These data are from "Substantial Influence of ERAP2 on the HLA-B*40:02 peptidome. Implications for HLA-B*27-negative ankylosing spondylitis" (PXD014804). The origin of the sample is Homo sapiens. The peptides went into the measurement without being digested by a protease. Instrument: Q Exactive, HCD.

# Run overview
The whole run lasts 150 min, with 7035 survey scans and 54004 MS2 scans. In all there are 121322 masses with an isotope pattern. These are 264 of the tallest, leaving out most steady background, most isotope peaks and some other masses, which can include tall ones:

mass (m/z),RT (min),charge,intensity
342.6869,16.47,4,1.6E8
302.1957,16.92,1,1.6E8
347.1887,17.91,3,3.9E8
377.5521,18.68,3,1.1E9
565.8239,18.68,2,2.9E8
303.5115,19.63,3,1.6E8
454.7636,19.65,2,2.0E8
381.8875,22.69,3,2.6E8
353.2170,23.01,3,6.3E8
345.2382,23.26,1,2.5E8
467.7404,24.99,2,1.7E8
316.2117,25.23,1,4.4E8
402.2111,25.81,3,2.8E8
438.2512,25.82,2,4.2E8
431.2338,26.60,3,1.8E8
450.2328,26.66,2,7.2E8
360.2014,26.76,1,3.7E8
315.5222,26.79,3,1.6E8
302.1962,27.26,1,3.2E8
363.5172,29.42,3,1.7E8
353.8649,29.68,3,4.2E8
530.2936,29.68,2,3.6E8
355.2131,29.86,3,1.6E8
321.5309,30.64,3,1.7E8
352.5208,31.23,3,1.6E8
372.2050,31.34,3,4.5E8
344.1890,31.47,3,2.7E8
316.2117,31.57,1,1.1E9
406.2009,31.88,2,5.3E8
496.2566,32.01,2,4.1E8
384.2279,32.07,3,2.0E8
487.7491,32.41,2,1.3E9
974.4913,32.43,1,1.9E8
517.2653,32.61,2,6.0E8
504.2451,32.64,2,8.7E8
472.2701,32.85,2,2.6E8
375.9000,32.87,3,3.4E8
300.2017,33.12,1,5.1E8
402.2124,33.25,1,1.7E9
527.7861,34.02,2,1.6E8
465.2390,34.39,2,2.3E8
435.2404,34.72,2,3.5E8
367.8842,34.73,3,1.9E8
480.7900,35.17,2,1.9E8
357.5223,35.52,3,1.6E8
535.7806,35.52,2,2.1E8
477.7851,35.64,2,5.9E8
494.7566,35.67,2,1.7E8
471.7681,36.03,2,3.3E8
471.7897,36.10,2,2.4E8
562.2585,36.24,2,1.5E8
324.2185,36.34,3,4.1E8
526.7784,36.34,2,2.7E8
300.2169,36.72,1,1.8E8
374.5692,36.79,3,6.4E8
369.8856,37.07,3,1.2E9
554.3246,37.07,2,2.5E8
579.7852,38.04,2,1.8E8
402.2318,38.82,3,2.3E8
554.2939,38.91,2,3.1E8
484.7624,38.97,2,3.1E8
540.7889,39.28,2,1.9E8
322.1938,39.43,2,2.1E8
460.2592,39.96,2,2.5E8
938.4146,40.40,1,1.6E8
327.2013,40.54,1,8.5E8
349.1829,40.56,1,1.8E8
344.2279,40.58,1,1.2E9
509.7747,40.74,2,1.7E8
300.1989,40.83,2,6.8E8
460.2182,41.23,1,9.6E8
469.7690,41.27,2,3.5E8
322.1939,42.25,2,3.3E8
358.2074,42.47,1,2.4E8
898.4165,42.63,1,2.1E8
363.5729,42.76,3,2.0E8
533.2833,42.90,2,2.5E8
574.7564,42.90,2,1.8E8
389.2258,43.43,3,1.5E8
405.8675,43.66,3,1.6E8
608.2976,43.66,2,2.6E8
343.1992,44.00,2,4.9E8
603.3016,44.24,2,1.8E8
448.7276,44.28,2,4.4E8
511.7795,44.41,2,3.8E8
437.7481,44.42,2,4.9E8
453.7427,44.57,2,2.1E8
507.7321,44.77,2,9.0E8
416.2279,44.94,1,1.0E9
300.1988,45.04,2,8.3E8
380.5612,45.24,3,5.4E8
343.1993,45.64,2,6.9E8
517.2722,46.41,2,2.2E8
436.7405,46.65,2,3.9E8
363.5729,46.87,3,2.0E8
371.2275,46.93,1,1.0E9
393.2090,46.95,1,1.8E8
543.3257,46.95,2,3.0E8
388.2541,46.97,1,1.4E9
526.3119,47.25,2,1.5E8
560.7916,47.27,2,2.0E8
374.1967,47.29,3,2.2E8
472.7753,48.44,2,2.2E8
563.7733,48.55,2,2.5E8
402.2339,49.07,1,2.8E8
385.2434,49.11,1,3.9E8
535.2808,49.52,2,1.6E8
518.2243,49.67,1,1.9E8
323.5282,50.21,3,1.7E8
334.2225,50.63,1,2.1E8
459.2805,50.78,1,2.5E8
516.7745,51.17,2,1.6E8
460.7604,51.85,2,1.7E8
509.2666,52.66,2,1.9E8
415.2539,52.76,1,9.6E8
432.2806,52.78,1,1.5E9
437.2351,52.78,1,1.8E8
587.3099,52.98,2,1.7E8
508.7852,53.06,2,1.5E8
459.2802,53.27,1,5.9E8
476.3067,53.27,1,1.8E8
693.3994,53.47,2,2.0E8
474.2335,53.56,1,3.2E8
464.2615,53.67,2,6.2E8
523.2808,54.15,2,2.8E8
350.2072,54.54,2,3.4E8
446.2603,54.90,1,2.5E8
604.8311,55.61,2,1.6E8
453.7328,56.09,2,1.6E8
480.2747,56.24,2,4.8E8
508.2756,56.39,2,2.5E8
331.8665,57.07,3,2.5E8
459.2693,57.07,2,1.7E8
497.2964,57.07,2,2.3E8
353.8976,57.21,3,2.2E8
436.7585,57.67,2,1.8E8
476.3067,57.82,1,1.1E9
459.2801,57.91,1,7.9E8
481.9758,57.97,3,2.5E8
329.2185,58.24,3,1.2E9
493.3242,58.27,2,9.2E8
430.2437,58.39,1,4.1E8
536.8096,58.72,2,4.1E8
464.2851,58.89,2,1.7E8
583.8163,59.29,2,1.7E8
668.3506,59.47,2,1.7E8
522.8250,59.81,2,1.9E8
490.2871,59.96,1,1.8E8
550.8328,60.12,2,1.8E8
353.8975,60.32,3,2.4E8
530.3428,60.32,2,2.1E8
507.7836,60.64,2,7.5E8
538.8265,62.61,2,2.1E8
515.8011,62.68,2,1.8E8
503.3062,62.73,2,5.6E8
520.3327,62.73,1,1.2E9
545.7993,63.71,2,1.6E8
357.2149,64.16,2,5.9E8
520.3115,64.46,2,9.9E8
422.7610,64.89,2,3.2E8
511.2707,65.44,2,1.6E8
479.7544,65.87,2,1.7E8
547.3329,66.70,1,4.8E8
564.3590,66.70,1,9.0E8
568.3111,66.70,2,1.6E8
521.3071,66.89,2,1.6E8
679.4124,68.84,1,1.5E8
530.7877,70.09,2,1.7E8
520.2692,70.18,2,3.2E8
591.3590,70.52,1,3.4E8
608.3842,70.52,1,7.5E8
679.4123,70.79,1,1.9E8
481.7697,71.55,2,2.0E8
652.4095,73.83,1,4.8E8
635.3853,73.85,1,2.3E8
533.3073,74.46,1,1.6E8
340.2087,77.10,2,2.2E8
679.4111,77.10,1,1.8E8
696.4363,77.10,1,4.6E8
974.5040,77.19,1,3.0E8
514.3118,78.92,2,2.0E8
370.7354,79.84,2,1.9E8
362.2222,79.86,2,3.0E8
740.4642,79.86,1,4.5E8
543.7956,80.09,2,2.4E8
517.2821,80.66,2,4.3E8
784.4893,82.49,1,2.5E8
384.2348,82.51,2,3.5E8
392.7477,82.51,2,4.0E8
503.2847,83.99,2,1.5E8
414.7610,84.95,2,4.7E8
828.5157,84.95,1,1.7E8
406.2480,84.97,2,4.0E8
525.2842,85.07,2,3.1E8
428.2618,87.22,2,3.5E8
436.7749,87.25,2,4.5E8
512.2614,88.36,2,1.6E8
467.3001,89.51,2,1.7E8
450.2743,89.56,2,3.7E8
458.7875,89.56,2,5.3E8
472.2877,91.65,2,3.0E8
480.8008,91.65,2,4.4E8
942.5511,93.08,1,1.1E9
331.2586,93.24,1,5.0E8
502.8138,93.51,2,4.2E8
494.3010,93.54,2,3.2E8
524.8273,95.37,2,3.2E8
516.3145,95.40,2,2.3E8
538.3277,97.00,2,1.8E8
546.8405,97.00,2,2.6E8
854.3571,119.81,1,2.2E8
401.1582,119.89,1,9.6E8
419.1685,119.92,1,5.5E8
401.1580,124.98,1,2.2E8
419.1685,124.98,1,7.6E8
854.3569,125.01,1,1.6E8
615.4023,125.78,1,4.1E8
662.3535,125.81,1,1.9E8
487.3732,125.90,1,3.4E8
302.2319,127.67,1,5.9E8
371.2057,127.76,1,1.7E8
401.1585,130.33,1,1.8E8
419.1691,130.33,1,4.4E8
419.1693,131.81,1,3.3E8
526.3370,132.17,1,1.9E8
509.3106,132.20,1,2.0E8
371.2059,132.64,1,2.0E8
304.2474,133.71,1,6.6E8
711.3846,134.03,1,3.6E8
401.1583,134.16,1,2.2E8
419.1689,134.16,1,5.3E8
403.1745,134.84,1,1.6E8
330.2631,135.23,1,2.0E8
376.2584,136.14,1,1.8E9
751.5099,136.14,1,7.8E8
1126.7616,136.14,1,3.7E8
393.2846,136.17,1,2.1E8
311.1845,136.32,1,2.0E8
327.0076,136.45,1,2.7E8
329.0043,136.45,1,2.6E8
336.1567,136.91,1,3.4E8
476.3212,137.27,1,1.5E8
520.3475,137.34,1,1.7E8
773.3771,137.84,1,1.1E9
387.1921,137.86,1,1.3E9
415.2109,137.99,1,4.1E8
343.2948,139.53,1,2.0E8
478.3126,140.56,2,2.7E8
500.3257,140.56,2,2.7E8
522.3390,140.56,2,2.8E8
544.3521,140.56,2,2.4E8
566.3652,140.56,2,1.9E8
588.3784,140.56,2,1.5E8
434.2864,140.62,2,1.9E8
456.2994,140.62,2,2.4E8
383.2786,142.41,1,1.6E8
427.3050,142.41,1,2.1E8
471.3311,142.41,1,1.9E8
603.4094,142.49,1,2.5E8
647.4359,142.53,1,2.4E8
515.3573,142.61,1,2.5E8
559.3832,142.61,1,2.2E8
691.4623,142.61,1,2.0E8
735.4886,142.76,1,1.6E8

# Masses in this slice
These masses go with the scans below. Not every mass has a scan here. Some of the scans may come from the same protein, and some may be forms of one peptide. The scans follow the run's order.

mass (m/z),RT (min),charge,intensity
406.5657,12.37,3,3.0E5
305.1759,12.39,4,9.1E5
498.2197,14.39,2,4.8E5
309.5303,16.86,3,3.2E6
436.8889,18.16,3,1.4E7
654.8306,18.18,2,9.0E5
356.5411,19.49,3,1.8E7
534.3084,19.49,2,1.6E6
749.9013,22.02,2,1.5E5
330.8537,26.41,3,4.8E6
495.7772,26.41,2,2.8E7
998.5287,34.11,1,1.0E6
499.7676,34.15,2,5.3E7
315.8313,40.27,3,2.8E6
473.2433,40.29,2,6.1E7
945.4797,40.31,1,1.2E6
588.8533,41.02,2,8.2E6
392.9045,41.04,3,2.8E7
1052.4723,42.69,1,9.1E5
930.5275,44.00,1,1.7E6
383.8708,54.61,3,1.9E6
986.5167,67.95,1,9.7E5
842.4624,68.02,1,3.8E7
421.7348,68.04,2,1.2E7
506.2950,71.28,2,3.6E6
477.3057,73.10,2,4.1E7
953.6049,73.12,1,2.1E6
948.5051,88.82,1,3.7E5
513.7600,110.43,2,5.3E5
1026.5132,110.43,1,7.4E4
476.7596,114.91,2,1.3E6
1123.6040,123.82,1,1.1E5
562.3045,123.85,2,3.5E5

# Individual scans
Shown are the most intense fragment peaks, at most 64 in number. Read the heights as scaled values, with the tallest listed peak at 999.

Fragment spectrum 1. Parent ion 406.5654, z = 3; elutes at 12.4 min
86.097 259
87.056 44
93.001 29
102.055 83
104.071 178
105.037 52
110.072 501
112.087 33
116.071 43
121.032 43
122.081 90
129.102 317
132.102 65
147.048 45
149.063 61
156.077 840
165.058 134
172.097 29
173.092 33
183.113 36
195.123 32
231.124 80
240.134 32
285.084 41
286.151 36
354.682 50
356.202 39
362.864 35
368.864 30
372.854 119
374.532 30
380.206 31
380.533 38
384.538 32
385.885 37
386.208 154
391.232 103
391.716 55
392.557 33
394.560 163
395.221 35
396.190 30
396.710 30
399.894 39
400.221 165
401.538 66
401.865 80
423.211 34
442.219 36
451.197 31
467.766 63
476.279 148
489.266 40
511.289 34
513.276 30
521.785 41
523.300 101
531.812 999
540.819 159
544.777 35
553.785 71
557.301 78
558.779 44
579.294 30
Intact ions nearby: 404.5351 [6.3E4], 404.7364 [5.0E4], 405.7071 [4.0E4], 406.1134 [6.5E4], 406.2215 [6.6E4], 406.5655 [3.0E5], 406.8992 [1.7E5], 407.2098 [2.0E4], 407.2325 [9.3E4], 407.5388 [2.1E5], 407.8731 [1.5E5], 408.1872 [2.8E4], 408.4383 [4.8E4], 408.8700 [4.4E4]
Putative peptide: REHERLLKH - 0.90
Marked peaks:
* 86.097 = immonium L/I
* 102.055 = immonium E
* 110.072 = immonium H
* 112.087 = immonium R-NH3
* 156.077 = y1
* 286.151 = b2
* 354.682 = b5++
* 423.211 = b3
* 467.766 = b7++
* 523.300 = b8-NH3++
* 531.812 = b8++

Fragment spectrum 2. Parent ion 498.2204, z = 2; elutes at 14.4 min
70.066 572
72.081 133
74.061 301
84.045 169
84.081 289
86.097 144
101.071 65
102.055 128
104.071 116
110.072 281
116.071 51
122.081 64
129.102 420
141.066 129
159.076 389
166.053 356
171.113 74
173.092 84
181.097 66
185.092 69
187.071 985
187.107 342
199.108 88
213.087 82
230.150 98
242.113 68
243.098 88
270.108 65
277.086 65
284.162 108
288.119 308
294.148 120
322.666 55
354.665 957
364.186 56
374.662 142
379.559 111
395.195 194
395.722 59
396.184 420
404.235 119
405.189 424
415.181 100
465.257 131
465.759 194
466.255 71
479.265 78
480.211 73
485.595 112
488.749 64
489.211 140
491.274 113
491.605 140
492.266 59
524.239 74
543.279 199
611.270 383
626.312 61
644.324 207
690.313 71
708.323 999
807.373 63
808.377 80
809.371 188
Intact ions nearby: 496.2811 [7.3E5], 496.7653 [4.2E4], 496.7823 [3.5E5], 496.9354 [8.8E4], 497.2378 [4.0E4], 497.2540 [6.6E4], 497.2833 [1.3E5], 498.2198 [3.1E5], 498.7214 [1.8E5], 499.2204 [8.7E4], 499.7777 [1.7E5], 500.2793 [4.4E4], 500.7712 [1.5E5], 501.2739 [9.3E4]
Putative peptide: GETPSETKM(+15.99) - 0.99
Marked peaks:
* 70.066 = immonium P
* 74.061 = immonium T
* 84.045 = immonium E-H2O
* 84.081 = immonium K-NH3
* 102.055 = immonium E
* 159.076 = a2
* 166.053 = y1
* 171.113 = internal-TP-CO
* 181.097 = internal-TP-H2O
* 185.092 = internal-PS
* 187.071 = b2
* 199.108 = internal-TP
* 230.150 = y2-CH4SO
* 270.108 = b3-H2O
* 288.119 = b3
* 294.148 = y2
* 322.666 = y6-CH4SO++
* 354.665 = y6++
* 395.195 = y3
* 396.184 = y7-H2O++
* 405.189 = y7++
* 415.181 = internal-ETPS
* 489.211 = p-H2O++
* 524.239 = y4
* 543.279 = internal-PSETK
* 611.270 = y5
* 644.324 = y6-CH4SO
* 690.313 = y6-H2O
* 708.323 = y6
* 809.371 = y7

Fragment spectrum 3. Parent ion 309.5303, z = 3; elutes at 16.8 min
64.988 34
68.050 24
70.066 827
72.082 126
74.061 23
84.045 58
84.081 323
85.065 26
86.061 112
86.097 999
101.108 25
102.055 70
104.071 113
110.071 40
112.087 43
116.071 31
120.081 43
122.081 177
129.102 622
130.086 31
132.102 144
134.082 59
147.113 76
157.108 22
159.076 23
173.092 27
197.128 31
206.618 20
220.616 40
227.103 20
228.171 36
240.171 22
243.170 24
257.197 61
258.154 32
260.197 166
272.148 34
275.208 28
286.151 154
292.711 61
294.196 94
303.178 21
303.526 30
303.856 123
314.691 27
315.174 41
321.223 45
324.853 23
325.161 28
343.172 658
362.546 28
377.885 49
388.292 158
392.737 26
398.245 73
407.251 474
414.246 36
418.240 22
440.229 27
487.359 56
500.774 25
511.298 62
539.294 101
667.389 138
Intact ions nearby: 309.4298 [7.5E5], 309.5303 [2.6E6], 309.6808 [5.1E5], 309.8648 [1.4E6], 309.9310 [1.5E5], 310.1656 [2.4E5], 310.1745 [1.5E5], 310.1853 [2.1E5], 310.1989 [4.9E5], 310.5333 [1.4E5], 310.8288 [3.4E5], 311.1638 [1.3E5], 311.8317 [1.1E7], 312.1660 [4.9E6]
Putative peptide: REGPKLVK - 0.65 or REGPKVLK - 0.05
The peaks leave doubt about the order of one residue pair.
Marked peaks under the best match:
* 70.066 = immonium P
* 72.082 = immonium V
* 74.061 = y1++
* 84.045 = immonium E-H2O
* 84.081 = immonium K-NH3
* 86.097 = immonium L/I
* 101.108 = immonium K
* 102.055 = immonium E
* 112.087 = immonium R-NH3
* 129.102 = y1-H2O
* 130.086 = y1-NH3
* 147.113 = y1
* 220.616 = b4++
* 228.171 = y2-H2O
* 258.154 = a2
* 286.151 = b2
* 292.711 = y5++
* 303.526 = p-H2O+++
* 303.856 = p-NH3+++
* 315.174 = a3
* 321.223 = y6++
* 325.161 = b3-H2O
* 343.172 = b3
* 440.229 = b4
* 487.359 = y4

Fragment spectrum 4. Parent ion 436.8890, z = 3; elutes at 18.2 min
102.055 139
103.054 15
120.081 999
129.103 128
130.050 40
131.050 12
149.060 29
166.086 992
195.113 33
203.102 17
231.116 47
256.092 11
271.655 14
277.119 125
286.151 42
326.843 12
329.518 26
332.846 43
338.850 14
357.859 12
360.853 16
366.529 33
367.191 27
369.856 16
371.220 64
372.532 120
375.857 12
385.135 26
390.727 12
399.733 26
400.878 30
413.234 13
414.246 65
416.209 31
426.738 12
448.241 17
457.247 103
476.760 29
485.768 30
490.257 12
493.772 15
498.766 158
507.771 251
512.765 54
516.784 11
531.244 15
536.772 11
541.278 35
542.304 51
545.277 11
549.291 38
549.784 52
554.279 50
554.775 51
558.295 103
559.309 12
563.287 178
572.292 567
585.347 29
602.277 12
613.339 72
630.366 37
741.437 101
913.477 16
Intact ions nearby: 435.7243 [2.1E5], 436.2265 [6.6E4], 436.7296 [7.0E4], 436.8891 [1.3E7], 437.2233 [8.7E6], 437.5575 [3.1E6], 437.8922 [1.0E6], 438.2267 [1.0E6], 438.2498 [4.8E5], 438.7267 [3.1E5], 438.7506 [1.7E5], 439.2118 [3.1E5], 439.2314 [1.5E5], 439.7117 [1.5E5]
Putative peptide: REKQAKGDTEF - 0.99
Marked peaks:
* 102.055 = immonium E
* 120.081 = immonium F
* 166.086 = y1
* 271.655 = b4++
* 277.119 = y2-H2O
* 286.151 = b2
* 371.220 = b6++
* 390.727 = b7-H2O++
* 399.733 = b7++
* 414.246 = b3
* 448.241 = b8-H2O++
* 457.247 = b8++
* 498.766 = b9-H2O++
* 507.771 = b9++
* 542.304 = b4
* 563.287 = b10-H2O++
* 572.292 = b10++
* 585.347 = a5
* 613.339 = b5
* 741.437 = b6

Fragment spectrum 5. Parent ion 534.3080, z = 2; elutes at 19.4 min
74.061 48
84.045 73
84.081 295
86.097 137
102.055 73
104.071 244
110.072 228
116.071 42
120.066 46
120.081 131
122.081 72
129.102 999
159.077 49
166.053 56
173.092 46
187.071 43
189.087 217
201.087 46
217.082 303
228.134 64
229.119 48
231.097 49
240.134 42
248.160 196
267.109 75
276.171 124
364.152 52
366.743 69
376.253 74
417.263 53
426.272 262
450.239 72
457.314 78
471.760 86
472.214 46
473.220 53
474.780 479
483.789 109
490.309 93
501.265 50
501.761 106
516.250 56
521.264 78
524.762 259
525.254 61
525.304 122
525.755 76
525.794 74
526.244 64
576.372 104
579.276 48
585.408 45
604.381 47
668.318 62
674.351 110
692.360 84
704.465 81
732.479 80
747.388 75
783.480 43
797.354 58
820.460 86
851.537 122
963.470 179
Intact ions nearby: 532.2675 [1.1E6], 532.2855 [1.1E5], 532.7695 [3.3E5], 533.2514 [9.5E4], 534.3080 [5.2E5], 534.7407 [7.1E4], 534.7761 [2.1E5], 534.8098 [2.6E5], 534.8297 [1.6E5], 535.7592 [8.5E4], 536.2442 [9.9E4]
Putative peptide: SEFKSIKKT - 0.99
Marked peaks:
* 74.061 = immonium T
* 84.045 = immonium E-H2O
* 84.081 = immonium K-NH3
* 86.097 = immonium L/I
* 102.055 = y1-H2O
* 120.066 = y1
* 120.081 = immonium F
* 189.087 = a2
* 217.082 = b2
* 248.160 = y2
* 364.152 = b3
* 376.253 = y3
* 417.263 = y7-H2O++
* 426.272 = y7++
* 457.314 = internal-KSIK
* 474.780 = b8++
* 525.304 = p-H2O++
* 525.794 = p-NH3++
* 576.372 = y5
* 579.276 = b5
* 674.351 = b6-H2O
* 692.360 = b6
* 704.465 = y6
* 820.460 = b7
* 851.537 = y7

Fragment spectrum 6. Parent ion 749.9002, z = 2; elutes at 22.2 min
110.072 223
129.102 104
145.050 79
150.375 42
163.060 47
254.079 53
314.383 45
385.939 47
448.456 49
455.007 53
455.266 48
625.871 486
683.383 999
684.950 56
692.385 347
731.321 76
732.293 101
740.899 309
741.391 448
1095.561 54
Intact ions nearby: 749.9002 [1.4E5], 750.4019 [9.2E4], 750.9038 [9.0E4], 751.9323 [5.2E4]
Putative peptide: unassigned

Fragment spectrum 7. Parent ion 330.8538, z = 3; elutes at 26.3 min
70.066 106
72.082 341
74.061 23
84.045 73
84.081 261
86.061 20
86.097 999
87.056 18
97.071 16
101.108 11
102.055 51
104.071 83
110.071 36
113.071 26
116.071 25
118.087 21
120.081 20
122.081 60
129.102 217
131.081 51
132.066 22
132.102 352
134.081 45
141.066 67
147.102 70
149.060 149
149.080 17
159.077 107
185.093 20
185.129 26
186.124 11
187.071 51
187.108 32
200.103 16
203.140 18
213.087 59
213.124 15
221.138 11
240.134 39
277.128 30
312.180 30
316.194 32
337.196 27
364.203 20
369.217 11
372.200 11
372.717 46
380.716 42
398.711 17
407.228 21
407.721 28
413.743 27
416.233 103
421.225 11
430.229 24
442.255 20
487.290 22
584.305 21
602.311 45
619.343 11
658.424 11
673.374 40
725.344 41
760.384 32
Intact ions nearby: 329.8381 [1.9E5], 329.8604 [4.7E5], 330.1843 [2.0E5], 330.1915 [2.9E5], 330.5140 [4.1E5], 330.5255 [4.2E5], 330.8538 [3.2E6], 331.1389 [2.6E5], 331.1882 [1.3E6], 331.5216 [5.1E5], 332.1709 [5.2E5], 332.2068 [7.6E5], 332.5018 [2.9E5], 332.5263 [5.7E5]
Putative peptide: KETKDVSAL - 0.95
Marked peaks:
* 72.082 = immonium V
* 74.061 = immonium T
* 84.045 = immonium E-H2O
* 84.081 = immonium K-NH3
* 86.097 = immonium L/I
* 101.108 = a1
* 102.055 = immonium E
* 131.081 = internal-SA-CO
* 132.102 = y1
* 141.066 = internal-SA-H2O
* 159.077 = internal-SA
* 185.129 = y2-H2O
* 187.108 = internal-VS
* 203.140 = y2
* 240.134 = b2-H2O
* 421.225 = b8-H2O++
* 430.229 = b8++
* 487.290 = b4
* 584.305 = b5-H2O
* 602.311 = b5

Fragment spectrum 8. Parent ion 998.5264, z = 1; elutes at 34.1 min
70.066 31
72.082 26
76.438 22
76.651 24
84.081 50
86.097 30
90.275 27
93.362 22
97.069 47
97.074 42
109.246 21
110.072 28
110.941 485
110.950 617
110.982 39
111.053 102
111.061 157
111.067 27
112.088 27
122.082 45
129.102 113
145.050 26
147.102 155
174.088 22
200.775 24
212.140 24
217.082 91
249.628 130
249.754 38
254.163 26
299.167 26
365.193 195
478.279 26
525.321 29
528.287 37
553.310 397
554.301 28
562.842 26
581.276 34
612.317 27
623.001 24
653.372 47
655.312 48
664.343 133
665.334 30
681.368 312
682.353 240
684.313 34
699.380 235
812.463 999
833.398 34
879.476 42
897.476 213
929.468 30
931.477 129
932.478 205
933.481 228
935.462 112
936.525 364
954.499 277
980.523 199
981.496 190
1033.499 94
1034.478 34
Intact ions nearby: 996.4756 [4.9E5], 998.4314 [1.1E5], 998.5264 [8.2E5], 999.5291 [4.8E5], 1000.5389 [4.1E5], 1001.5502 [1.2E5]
Putative peptide: GELPRQPTT - 0.98
Marked peaks:
* 70.066 = immonium P
* 86.097 = immonium L/I
* 112.088 = immonium R-NH3
* 553.310 = b5
* 653.372 = a6
* 664.343 = b6-NH3
* 681.368 = b6
* 682.353 = y6-NH3
* 699.380 = y6
* 812.463 = y7
* 879.476 = b8
* 980.523 = p-H2O
* 981.496 = p-NH3

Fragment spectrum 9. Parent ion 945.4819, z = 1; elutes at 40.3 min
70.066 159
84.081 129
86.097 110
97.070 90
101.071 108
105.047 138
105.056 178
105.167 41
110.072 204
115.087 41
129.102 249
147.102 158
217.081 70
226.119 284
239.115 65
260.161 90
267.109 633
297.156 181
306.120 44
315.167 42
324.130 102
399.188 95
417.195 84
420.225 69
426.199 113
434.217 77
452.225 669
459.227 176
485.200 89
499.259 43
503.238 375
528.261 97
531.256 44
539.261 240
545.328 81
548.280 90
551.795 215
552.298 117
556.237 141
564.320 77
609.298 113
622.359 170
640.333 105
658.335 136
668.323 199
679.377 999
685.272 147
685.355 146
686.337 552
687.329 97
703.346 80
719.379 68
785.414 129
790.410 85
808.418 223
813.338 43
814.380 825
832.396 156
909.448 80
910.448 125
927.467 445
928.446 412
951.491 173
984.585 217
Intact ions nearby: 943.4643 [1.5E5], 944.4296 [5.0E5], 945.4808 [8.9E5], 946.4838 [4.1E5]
Putative peptide: HEGKSFQL - 0.99
Marked peaks:
* 84.081 = immonium K-NH3
* 86.097 = immonium L/I
* 101.071 = immonium Q
* 110.072 = immonium H
* 239.115 = a2
* 260.161 = y2
* 267.109 = b2
* 297.156 = internal-EGK-H2O
* 315.167 = internal-EGK
* 324.130 = b3
* 420.225 = internal-GKSF
* 434.217 = b4-H2O
* 452.225 = b4
* 539.261 = b5
* 622.359 = y5
* 668.323 = b6-H2O
* 679.377 = y6
* 790.410 = y7-H2O
* 808.418 = y7
* 814.380 = b7
* 927.467 = p-H2O
* 928.446 = p-NH3

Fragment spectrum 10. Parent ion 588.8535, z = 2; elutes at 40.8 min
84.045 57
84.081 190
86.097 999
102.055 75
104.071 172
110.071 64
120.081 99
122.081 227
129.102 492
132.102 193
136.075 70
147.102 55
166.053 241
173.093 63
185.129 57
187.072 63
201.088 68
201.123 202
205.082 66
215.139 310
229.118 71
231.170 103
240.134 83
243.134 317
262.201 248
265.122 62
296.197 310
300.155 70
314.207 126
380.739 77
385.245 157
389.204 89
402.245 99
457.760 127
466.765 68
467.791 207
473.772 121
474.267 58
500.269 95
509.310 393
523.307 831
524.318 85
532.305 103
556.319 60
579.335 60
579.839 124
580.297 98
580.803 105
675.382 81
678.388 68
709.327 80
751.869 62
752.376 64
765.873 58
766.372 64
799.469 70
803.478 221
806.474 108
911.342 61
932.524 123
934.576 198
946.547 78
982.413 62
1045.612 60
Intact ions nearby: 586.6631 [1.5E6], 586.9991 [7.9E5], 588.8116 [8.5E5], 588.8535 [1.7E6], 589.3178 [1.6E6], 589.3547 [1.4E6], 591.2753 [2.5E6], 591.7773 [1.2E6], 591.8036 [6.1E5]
Putative peptide: IEKKKGDFVL - 0.99
Marked peaks:
* 84.045 = immonium E-H2O
* 84.081 = immonium K-NH3
* 86.097 = immonium L/I
* 102.055 = immonium E
* 120.081 = immonium F
* 132.102 = y1
* 215.139 = a2
* 231.170 = y2
* 243.134 = b2
* 467.791 = y8++
* 473.772 = b8++
* 523.307 = b9++
* 532.305 = y9++
* 579.839 = p-H2O++
* 678.388 = y6
* 799.469 = b7
* 806.474 = y7
* 934.576 = y8
* 946.547 = b8
* 1045.612 = b9

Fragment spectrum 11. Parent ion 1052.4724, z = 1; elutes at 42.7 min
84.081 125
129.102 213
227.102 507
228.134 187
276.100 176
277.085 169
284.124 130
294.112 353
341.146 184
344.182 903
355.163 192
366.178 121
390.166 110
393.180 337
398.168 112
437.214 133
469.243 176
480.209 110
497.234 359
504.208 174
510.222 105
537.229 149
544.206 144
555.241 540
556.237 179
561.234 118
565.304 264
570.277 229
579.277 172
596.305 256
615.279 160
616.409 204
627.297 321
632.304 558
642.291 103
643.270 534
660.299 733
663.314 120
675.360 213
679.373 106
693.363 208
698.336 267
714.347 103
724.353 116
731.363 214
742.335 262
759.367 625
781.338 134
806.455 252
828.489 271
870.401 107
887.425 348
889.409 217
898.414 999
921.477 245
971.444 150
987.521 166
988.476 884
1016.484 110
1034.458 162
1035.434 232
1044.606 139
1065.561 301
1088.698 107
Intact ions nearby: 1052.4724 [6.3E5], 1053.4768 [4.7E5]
Putative peptide: YPENGVVQM(+15.99) - 0.98
Marked peaks:
* 276.100 = y2-H2O
* 294.112 = y2
* 341.146 = internal-PEN
* 390.166 = b3
* 393.180 = y3
* 398.168 = internal-PENG
* 497.234 = internal-PENGV
* 504.208 = b4
* 544.206 = b5-NH3
* 561.234 = b5
* 596.305 = internal-PENGVV
* 632.304 = a6
* 642.291 = b6-H2O
* 643.270 = b6-NH3
* 660.299 = b6
* 663.314 = y6
* 742.335 = b7-NH3
* 759.367 = b7
* 870.401 = b8-NH3
* 887.425 = b8
* 889.409 = y8
* 988.476 = p-CH4SO
* 1034.458 = p-H2O

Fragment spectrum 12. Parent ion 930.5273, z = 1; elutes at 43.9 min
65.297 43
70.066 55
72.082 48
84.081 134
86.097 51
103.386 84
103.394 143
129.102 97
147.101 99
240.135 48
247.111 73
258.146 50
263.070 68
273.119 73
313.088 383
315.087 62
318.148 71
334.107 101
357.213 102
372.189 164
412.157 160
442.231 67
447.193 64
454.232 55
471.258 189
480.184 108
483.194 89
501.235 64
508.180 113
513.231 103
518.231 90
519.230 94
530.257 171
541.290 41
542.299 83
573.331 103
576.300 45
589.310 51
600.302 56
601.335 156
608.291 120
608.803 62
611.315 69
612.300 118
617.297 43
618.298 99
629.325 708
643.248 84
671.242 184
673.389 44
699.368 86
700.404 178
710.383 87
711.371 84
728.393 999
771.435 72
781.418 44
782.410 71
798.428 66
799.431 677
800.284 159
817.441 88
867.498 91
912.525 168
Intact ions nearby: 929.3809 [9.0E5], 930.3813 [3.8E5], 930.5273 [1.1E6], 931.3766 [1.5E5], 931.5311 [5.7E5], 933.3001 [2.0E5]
Putative peptide: KESGQVVAI - 0.99
Marked peaks:
* 72.082 = immonium V
* 84.081 = immonium K-NH3
* 86.097 = immonium L/I
* 258.146 = b2
* 273.119 = internal-SGQ
* 372.189 = internal-SGQV
* 513.231 = b5-NH3
* 530.257 = b5
* 601.335 = a6
* 611.315 = b6-H2O
* 612.300 = b6-NH3
* 629.325 = b6
* 673.389 = y7
* 710.383 = b7-H2O
* 711.371 = b7-NH3
* 728.393 = b7
* 771.435 = a8
* 781.418 = b8-H2O
* 782.410 = b8-NH3
* 799.431 = b8

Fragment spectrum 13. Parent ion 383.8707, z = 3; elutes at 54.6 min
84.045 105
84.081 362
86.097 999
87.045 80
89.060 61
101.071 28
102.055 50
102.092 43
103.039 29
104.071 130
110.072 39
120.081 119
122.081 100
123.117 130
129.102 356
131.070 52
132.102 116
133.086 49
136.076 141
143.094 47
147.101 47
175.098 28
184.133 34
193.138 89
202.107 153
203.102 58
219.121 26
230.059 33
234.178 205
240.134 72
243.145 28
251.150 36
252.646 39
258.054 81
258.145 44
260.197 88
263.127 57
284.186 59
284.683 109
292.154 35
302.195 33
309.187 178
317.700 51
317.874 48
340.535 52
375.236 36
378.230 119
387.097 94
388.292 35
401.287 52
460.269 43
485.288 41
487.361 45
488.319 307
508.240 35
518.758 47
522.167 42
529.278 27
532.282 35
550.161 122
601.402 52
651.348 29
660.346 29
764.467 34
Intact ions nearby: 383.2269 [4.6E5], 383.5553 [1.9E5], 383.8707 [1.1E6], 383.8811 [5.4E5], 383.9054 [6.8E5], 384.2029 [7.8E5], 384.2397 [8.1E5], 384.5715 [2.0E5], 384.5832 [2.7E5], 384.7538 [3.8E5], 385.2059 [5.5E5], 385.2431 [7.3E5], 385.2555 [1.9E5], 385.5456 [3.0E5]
Putative peptide: KESYILHM(+15.99)I - 0.95
Marked peaks:
* 84.045 = immonium E-H2O
* 84.081 = immonium K-NH3
* 86.097 = immonium L/I
* 102.055 = immonium E
* 110.072 = immonium H
* 132.102 = y1
* 136.076 = immonium Y
* 240.134 = b2-H2O
* 258.145 = b2
* 508.240 = b4
* 529.278 = y4

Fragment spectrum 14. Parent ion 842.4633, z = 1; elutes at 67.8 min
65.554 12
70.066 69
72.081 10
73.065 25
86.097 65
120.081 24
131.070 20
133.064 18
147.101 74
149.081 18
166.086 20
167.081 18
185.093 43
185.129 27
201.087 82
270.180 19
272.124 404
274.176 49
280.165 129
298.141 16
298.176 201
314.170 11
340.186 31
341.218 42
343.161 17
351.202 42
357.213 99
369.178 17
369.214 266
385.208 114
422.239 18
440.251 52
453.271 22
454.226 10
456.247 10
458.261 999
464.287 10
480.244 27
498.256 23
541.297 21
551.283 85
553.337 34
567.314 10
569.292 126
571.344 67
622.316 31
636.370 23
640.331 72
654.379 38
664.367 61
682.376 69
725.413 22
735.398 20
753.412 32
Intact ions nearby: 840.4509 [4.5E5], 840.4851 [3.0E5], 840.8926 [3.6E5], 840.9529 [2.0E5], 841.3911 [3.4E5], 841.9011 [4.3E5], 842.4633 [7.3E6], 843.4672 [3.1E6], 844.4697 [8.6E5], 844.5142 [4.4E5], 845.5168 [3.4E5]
Putative peptide: AEALPSLAA - 0.99
Marked peaks:
* 70.066 = immonium P
* 86.097 = immonium L/I
* 167.081 = internal-PS-H2O
* 185.093 = internal-PS
* 185.129 = internal-AL
* 201.087 = b2
* 272.124 = b3
* 274.176 = y3
* 280.165 = internal-LPS-H2O
* 298.176 = internal-LPS
* 314.170 = internal-EAL
* 357.213 = a4
* 369.214 = internal-ALPS
* 385.208 = b4
* 440.251 = y5-H2O
* 458.261 = y5
* 541.297 = a6
* 551.283 = b6-H2O
* 553.337 = y6-H2O
* 569.292 = b6
* 571.344 = y6
* 654.379 = a7
* 664.367 = b7-H2O
* 682.376 = b7
* 735.398 = b8-H2O
* 753.412 = b8

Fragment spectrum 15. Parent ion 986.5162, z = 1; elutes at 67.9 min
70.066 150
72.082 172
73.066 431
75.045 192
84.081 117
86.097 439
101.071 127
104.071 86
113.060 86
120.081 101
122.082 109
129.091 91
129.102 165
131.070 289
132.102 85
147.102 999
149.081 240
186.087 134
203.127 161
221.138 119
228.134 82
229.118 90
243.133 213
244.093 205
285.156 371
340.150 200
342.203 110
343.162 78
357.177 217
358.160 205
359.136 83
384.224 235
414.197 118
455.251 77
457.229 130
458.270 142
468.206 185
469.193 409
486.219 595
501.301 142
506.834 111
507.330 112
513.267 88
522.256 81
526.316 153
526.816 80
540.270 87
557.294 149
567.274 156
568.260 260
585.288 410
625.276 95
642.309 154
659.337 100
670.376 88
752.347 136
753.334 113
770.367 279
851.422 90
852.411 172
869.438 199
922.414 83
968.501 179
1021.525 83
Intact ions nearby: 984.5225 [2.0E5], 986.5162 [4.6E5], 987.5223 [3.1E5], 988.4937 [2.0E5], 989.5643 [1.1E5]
Putative peptide: QDLEVGQVV - 0.99
Marked peaks:
* 72.082 = immonium V
* 86.097 = immonium L/I
* 101.071 = a1
* 186.087 = internal-GQ
* 228.134 = internal-QV
* 229.118 = internal-DL
* 243.133 = internal-LE
* 244.093 = b2
* 285.156 = internal-VGQ
* 340.150 = internal-DLE-H2O
* 342.203 = internal-LEV
* 357.177 = b3
* 358.160 = internal-DLE
* 384.224 = y4-H2O
* 414.197 = internal-EVGQ
* 457.229 = internal-DLEV
* 468.206 = b4-H2O
* 469.193 = b4-NH3
* 486.219 = b4
* 501.301 = y5
* 557.294 = a5
* 567.274 = b5-H2O
* 568.260 = b5-NH3
* 585.288 = b5
* 625.276 = b6-NH3
* 642.309 = b6
* 753.334 = b7-NH3
* 770.367 = b7
* 851.422 = b8-H2O
* 852.411 = b8-NH3
* 869.438 = b8
* 968.501 = p-H2O

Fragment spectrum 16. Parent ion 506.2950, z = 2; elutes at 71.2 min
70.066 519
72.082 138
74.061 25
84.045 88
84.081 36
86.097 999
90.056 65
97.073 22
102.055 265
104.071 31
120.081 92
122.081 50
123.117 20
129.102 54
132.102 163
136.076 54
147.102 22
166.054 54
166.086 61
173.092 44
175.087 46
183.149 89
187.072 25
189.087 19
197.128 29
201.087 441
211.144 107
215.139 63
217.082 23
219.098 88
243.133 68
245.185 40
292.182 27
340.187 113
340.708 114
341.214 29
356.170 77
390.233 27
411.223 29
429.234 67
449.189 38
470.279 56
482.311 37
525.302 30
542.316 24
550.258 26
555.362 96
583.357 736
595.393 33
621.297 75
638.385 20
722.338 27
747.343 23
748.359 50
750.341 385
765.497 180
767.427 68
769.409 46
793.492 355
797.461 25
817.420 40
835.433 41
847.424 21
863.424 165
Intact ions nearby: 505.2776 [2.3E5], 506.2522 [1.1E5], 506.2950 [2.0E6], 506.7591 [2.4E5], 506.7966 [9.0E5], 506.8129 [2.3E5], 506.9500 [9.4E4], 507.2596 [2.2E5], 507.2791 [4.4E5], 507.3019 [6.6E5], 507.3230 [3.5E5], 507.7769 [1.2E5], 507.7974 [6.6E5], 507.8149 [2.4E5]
Putative peptide: REIALPIEA - 0.99
Marked peaks:
* 70.066 = immonium P
* 84.045 = immonium E-H2O
* 86.097 = immonium L/I
* 90.056 = y1
* 102.055 = immonium E
* 183.149 = internal-LP-CO
* 201.087 = y2-H2O
* 211.144 = internal-LP
* 215.139 = internal-EI-CO
* 219.098 = y2
* 243.133 = internal-EI
* 292.182 = b5++
* 340.187 = internal-PIE
* 340.708 = b6++
* 411.223 = y4-H2O
* 429.234 = y4
* 542.316 = y5
* 555.362 = a5
* 583.357 = b5
* 765.497 = a7
* 793.492 = b7

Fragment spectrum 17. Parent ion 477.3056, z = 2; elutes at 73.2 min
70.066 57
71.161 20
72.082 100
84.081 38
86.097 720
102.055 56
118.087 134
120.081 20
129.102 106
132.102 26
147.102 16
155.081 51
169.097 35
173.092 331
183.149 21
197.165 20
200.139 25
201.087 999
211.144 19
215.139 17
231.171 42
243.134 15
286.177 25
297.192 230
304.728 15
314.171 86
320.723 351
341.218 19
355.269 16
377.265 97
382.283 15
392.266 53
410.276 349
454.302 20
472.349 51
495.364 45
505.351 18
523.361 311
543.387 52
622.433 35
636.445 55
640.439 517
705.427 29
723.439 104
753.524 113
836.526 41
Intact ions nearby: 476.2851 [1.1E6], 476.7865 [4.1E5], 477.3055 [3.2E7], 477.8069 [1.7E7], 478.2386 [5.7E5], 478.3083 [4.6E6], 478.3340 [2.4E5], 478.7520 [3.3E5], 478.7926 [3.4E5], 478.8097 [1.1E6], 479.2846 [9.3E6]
Putative peptide: AELPAKILV - 0.99
Marked peaks:
* 70.066 = immonium P
* 72.082 = immonium V
* 84.081 = immonium K-NH3
* 86.097 = immonium L/I
* 102.055 = immonium E
* 118.087 = y1
* 169.097 = internal-PA
* 173.092 = a2
* 183.149 = internal-LP-CO
* 200.139 = internal-AK
* 201.087 = b2
* 211.144 = internal-LP
* 215.139 = internal-EL-CO
* 231.171 = y2
* 243.134 = internal-EL
* 286.177 = a3
* 297.192 = internal-PAK
* 314.171 = b3
* 320.723 = y6++
* 355.269 = internal-KIL
* 377.265 = y7++
* 410.276 = internal-LPAK
* 472.349 = y4
* 523.361 = internal-PAKIL
* 543.387 = y5
* 640.439 = y6
* 705.427 = b7-H2O
* 723.439 = b7
* 753.524 = y7
* 836.526 = b8

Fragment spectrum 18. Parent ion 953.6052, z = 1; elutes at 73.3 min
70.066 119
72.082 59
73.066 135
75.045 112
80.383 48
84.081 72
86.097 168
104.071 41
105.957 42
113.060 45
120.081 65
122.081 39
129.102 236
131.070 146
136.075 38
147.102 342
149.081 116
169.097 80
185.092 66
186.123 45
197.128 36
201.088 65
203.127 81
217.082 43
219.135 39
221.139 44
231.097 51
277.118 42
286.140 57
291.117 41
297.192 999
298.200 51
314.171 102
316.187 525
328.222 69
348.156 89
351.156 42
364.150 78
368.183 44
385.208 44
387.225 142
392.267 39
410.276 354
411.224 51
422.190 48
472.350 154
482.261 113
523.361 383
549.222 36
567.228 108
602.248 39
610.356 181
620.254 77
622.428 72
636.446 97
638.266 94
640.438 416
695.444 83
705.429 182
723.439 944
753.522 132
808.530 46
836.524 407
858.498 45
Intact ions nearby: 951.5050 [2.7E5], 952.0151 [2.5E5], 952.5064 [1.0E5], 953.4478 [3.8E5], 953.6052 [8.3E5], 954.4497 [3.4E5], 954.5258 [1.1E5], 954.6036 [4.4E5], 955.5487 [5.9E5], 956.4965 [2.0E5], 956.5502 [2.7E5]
The same neutral mass as scan 17, at another charge and at about the same time. The peaks in common include scan 17's b2, b3, b7, b8, y4, y6 and y7.
Putative peptide: AELPAKILV - 0.99
Marked peaks:
* 70.066 = immonium P
* 72.082 = immonium V
* 84.081 = immonium K-NH3
* 86.097 = immonium L/I
* 201.088 = b2
* 297.192 = internal-PAK
* 314.171 = b3
* 410.276 = internal-LPAK
* 411.224 = b4
* 472.350 = y4
* 482.261 = b5
* 523.361 = internal-PAKIL
* 610.356 = b6
* 640.438 = y6
* 695.444 = a7
* 705.429 = b7-H2O
* 723.439 = b7
* 753.522 = y7
* 808.530 = a8
* 836.524 = b8

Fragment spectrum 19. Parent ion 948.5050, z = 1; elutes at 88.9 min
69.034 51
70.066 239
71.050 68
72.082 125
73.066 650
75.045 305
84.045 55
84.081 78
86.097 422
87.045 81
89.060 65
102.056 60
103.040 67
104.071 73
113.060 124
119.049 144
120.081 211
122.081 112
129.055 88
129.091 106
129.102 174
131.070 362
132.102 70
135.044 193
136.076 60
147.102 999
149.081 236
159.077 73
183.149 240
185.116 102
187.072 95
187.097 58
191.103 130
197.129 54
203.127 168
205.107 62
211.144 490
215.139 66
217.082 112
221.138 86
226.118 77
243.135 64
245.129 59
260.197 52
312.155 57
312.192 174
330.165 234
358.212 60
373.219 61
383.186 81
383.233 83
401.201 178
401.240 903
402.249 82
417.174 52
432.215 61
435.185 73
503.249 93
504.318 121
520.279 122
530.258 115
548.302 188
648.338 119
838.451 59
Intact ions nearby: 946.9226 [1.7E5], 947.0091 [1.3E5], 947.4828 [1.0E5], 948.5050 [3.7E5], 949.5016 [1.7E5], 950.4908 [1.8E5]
Putative peptide: SELAFPITA - 0.99
Marked peaks:
* 70.066 = immonium P
* 84.045 = immonium E-H2O
* 86.097 = immonium L/I
* 102.056 = immonium E
* 120.081 = immonium F
* 191.103 = y2
* 217.082 = b2
* 312.192 = internal-PIT
* 330.165 = b3
* 358.212 = internal-FPI
* 383.186 = b4-H2O
* 383.233 = y4-H2O
* 401.201 = b4
* 401.240 = y4
* 530.258 = b5-H2O
* 548.302 = y5

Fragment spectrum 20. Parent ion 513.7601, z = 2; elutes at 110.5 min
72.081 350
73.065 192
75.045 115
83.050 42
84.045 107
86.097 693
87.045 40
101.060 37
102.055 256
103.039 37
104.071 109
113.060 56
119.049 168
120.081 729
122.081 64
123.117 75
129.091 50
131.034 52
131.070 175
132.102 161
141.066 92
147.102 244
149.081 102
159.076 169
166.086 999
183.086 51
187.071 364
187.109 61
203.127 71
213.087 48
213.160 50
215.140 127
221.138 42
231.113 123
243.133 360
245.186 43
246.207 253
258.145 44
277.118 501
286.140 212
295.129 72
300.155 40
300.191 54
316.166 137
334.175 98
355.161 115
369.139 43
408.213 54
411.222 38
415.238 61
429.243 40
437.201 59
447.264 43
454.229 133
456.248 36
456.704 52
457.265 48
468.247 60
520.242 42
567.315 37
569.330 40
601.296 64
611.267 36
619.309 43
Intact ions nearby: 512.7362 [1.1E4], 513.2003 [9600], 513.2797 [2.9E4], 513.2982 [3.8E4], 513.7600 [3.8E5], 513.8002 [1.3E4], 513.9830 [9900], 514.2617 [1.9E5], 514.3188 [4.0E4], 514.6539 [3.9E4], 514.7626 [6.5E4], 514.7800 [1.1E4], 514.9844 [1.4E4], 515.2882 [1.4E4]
Putative peptide: GEVFSVLEF - 0.99
Marked peaks:
* 72.081 = immonium V
* 84.045 = immonium E-H2O
* 86.097 = immonium L/I
* 102.055 = immonium E
* 120.081 = immonium F
* 159.076 = a2
* 166.086 = y1
* 187.071 = b2
* 187.109 = internal-SV
* 213.160 = internal-VL
* 215.140 = internal-LE-CO
* 243.133 = internal-LE
* 258.145 = a3
* 277.118 = y2-H2O
* 286.140 = b3
* 295.129 = y2
* 300.191 = internal-SVL
* 316.166 = internal-VFS-H2O
* 334.175 = internal-VFS
* 408.213 = y3
* 520.242 = b5
* 601.296 = b6-H2O
* 619.309 = b6

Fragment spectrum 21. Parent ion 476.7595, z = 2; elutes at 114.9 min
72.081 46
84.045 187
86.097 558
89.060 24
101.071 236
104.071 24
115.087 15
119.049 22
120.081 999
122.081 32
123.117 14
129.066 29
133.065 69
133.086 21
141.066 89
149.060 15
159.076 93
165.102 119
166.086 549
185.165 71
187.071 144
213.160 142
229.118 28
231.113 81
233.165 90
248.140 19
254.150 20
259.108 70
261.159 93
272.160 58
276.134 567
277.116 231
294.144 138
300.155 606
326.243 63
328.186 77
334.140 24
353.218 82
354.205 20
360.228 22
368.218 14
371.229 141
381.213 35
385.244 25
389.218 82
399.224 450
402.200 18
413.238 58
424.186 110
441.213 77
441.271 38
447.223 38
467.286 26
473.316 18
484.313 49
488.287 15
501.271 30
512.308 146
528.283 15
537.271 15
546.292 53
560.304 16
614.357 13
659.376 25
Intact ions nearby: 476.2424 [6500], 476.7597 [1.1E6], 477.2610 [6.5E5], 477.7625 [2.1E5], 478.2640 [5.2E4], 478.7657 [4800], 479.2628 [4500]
Putative peptide: ADLVIFQF - 0.99
Marked peaks:
* 72.081 = immonium V
* 84.045 = immonium Q-NH3
* 86.097 = immonium L/I
* 101.071 = immonium Q
* 120.081 = immonium F
* 159.076 = a2
* 166.086 = y1
* 185.165 = internal-LV-CO
* 187.071 = b2
* 213.160 = internal-LV
* 229.118 = internal-DL
* 233.165 = internal-IF-CO
* 261.159 = internal-IF
* 272.160 = a3
* 276.134 = y2-H2O
* 277.116 = y2-NH3
* 294.144 = y2
* 300.155 = b3
* 326.243 = internal-LVI
* 328.186 = internal-DLV
* 360.228 = internal-VIF
* 371.229 = a4
* 381.213 = b4-H2O
* 389.218 = internal-IFQ
* 399.224 = b4
* 424.186 = y3-NH3
* 441.213 = y3
* 441.271 = internal-DLVI
* 484.313 = a5
* 488.287 = internal-VIFQ
* 512.308 = b5
* 537.271 = y4-NH3
* 659.376 = b6

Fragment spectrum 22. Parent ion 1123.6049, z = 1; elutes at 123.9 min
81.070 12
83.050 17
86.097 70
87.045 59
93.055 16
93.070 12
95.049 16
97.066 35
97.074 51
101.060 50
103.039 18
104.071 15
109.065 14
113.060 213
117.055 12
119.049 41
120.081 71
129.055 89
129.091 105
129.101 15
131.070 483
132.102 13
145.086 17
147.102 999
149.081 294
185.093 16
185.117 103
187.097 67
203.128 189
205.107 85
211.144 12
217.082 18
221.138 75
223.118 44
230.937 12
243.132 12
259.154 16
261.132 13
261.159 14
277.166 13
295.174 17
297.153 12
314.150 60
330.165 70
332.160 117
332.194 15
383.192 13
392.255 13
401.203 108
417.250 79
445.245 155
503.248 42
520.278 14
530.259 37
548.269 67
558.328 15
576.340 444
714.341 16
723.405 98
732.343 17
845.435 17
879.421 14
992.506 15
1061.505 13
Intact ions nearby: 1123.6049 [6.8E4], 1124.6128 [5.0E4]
Putative peptide: SELAFPSFLL - 0.99
Marked peaks:
* 86.097 = immonium L/I
* 120.081 = immonium F
* 132.102 = y1
* 217.082 = b2
* 314.150 = internal-FPS-H2O
* 330.165 = b3
* 332.160 = internal-FPS
* 332.194 = internal-LAF
* 392.255 = y3
* 401.203 = b4
* 445.245 = internal-PSFL
* 520.278 = a5
* 530.259 = b5-H2O
* 548.269 = b5
* 558.328 = y5-H2O
* 576.340 = y5
* 714.341 = b7-H2O
* 723.405 = y6
* 732.343 = b7
* 879.421 = b8
* 992.506 = b9

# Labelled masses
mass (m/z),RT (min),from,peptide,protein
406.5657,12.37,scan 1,REHERLLKH,GBP4
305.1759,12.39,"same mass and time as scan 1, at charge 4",REHERLLKH,GBP4
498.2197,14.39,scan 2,GETPSETKM(+15.99),CNOT11
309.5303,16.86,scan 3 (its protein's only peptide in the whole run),REGPKLVK (uncertain),"SAMD9, if the peptide is right (rests on one peptide)"
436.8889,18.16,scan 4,REKQAKGDTEF,CACYBP
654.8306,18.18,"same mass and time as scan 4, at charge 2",REKQAKGDTEF,CACYBP
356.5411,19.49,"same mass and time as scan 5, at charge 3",SEFKSIKKT,SHLD2
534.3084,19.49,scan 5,SEFKSIKKT,SHLD2
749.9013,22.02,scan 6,not assigned,-
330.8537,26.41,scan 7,KETKDVSAL,PNO1
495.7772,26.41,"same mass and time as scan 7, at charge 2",KETKDVSAL,PNO1
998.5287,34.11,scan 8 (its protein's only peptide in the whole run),GELPRQPTT,HDAC5 (rests on one peptide)
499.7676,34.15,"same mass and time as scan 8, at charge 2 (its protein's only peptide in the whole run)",GELPRQPTT,HDAC5 (rests on one peptide)
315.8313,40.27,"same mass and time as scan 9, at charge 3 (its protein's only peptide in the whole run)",HEGKSFQL,RASSF4 (rests on one peptide)
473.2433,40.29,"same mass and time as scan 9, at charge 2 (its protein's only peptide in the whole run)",HEGKSFQL,RASSF4 (rests on one peptide)
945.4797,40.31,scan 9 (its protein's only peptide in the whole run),HEGKSFQL,RASSF4 (rests on one peptide)
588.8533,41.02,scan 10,IEKKKGDFVL,GBP4
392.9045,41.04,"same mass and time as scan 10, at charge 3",IEKKKGDFVL,GBP4
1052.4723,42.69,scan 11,YPENGVVQM(+15.99),UHRF1
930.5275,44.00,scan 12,KESGQVVAI,STK3
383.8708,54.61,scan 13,KESYILHM(+15.99)I,ABHD3
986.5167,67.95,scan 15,QDLEVGQVV,UHRF1
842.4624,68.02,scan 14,AEALPSLAA,CIITA
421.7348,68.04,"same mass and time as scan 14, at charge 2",AEALPSLAA,CIITA
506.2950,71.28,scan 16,REIALPIEA,ARHGAP17 (or a close relative)
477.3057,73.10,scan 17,AELPAKILV,ZWINT
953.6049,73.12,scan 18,AELPAKILV,ZWINT
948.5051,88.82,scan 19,SELAFPITA,SHLD2
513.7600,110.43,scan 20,GEVFSVLEF,UBE2O
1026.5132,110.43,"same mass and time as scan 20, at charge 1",GEVFSVLEF,UBE2O
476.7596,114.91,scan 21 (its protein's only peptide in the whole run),ADLVIFQF,NQO1 (or a close relative) (rests on one peptide)
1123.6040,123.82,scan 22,SELAFPSFLL,CIITA
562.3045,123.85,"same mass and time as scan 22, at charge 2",SELAFPSFLL,CIITA

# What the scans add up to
- Scans 1 and 10: 2 peptides of Guanylate-binding protein 4 (GBP4, Q96PP9). These scans cover residues 402-411 and 558-566 of its 640 residues.
- Scans 5 and 19: 2 peptides of Shieldin complex subunit 2 (SHLD2, Q86V20). These scans cover residues 421-429 and 664-672 of its 835 residues.
- Scans 11 and 15: 2 peptides of E3 ubiquitin-protein ligase UHRF1 (UHRF1, Q96T88). These scans cover residues 191-199 and 215-223 of its 793 residues.
- Scans 14 and 22: 2 peptides of MHC class II transactivator (CIITA, P33076). These scans cover residues 704-713 and 1036-1044 of its 1130 residues.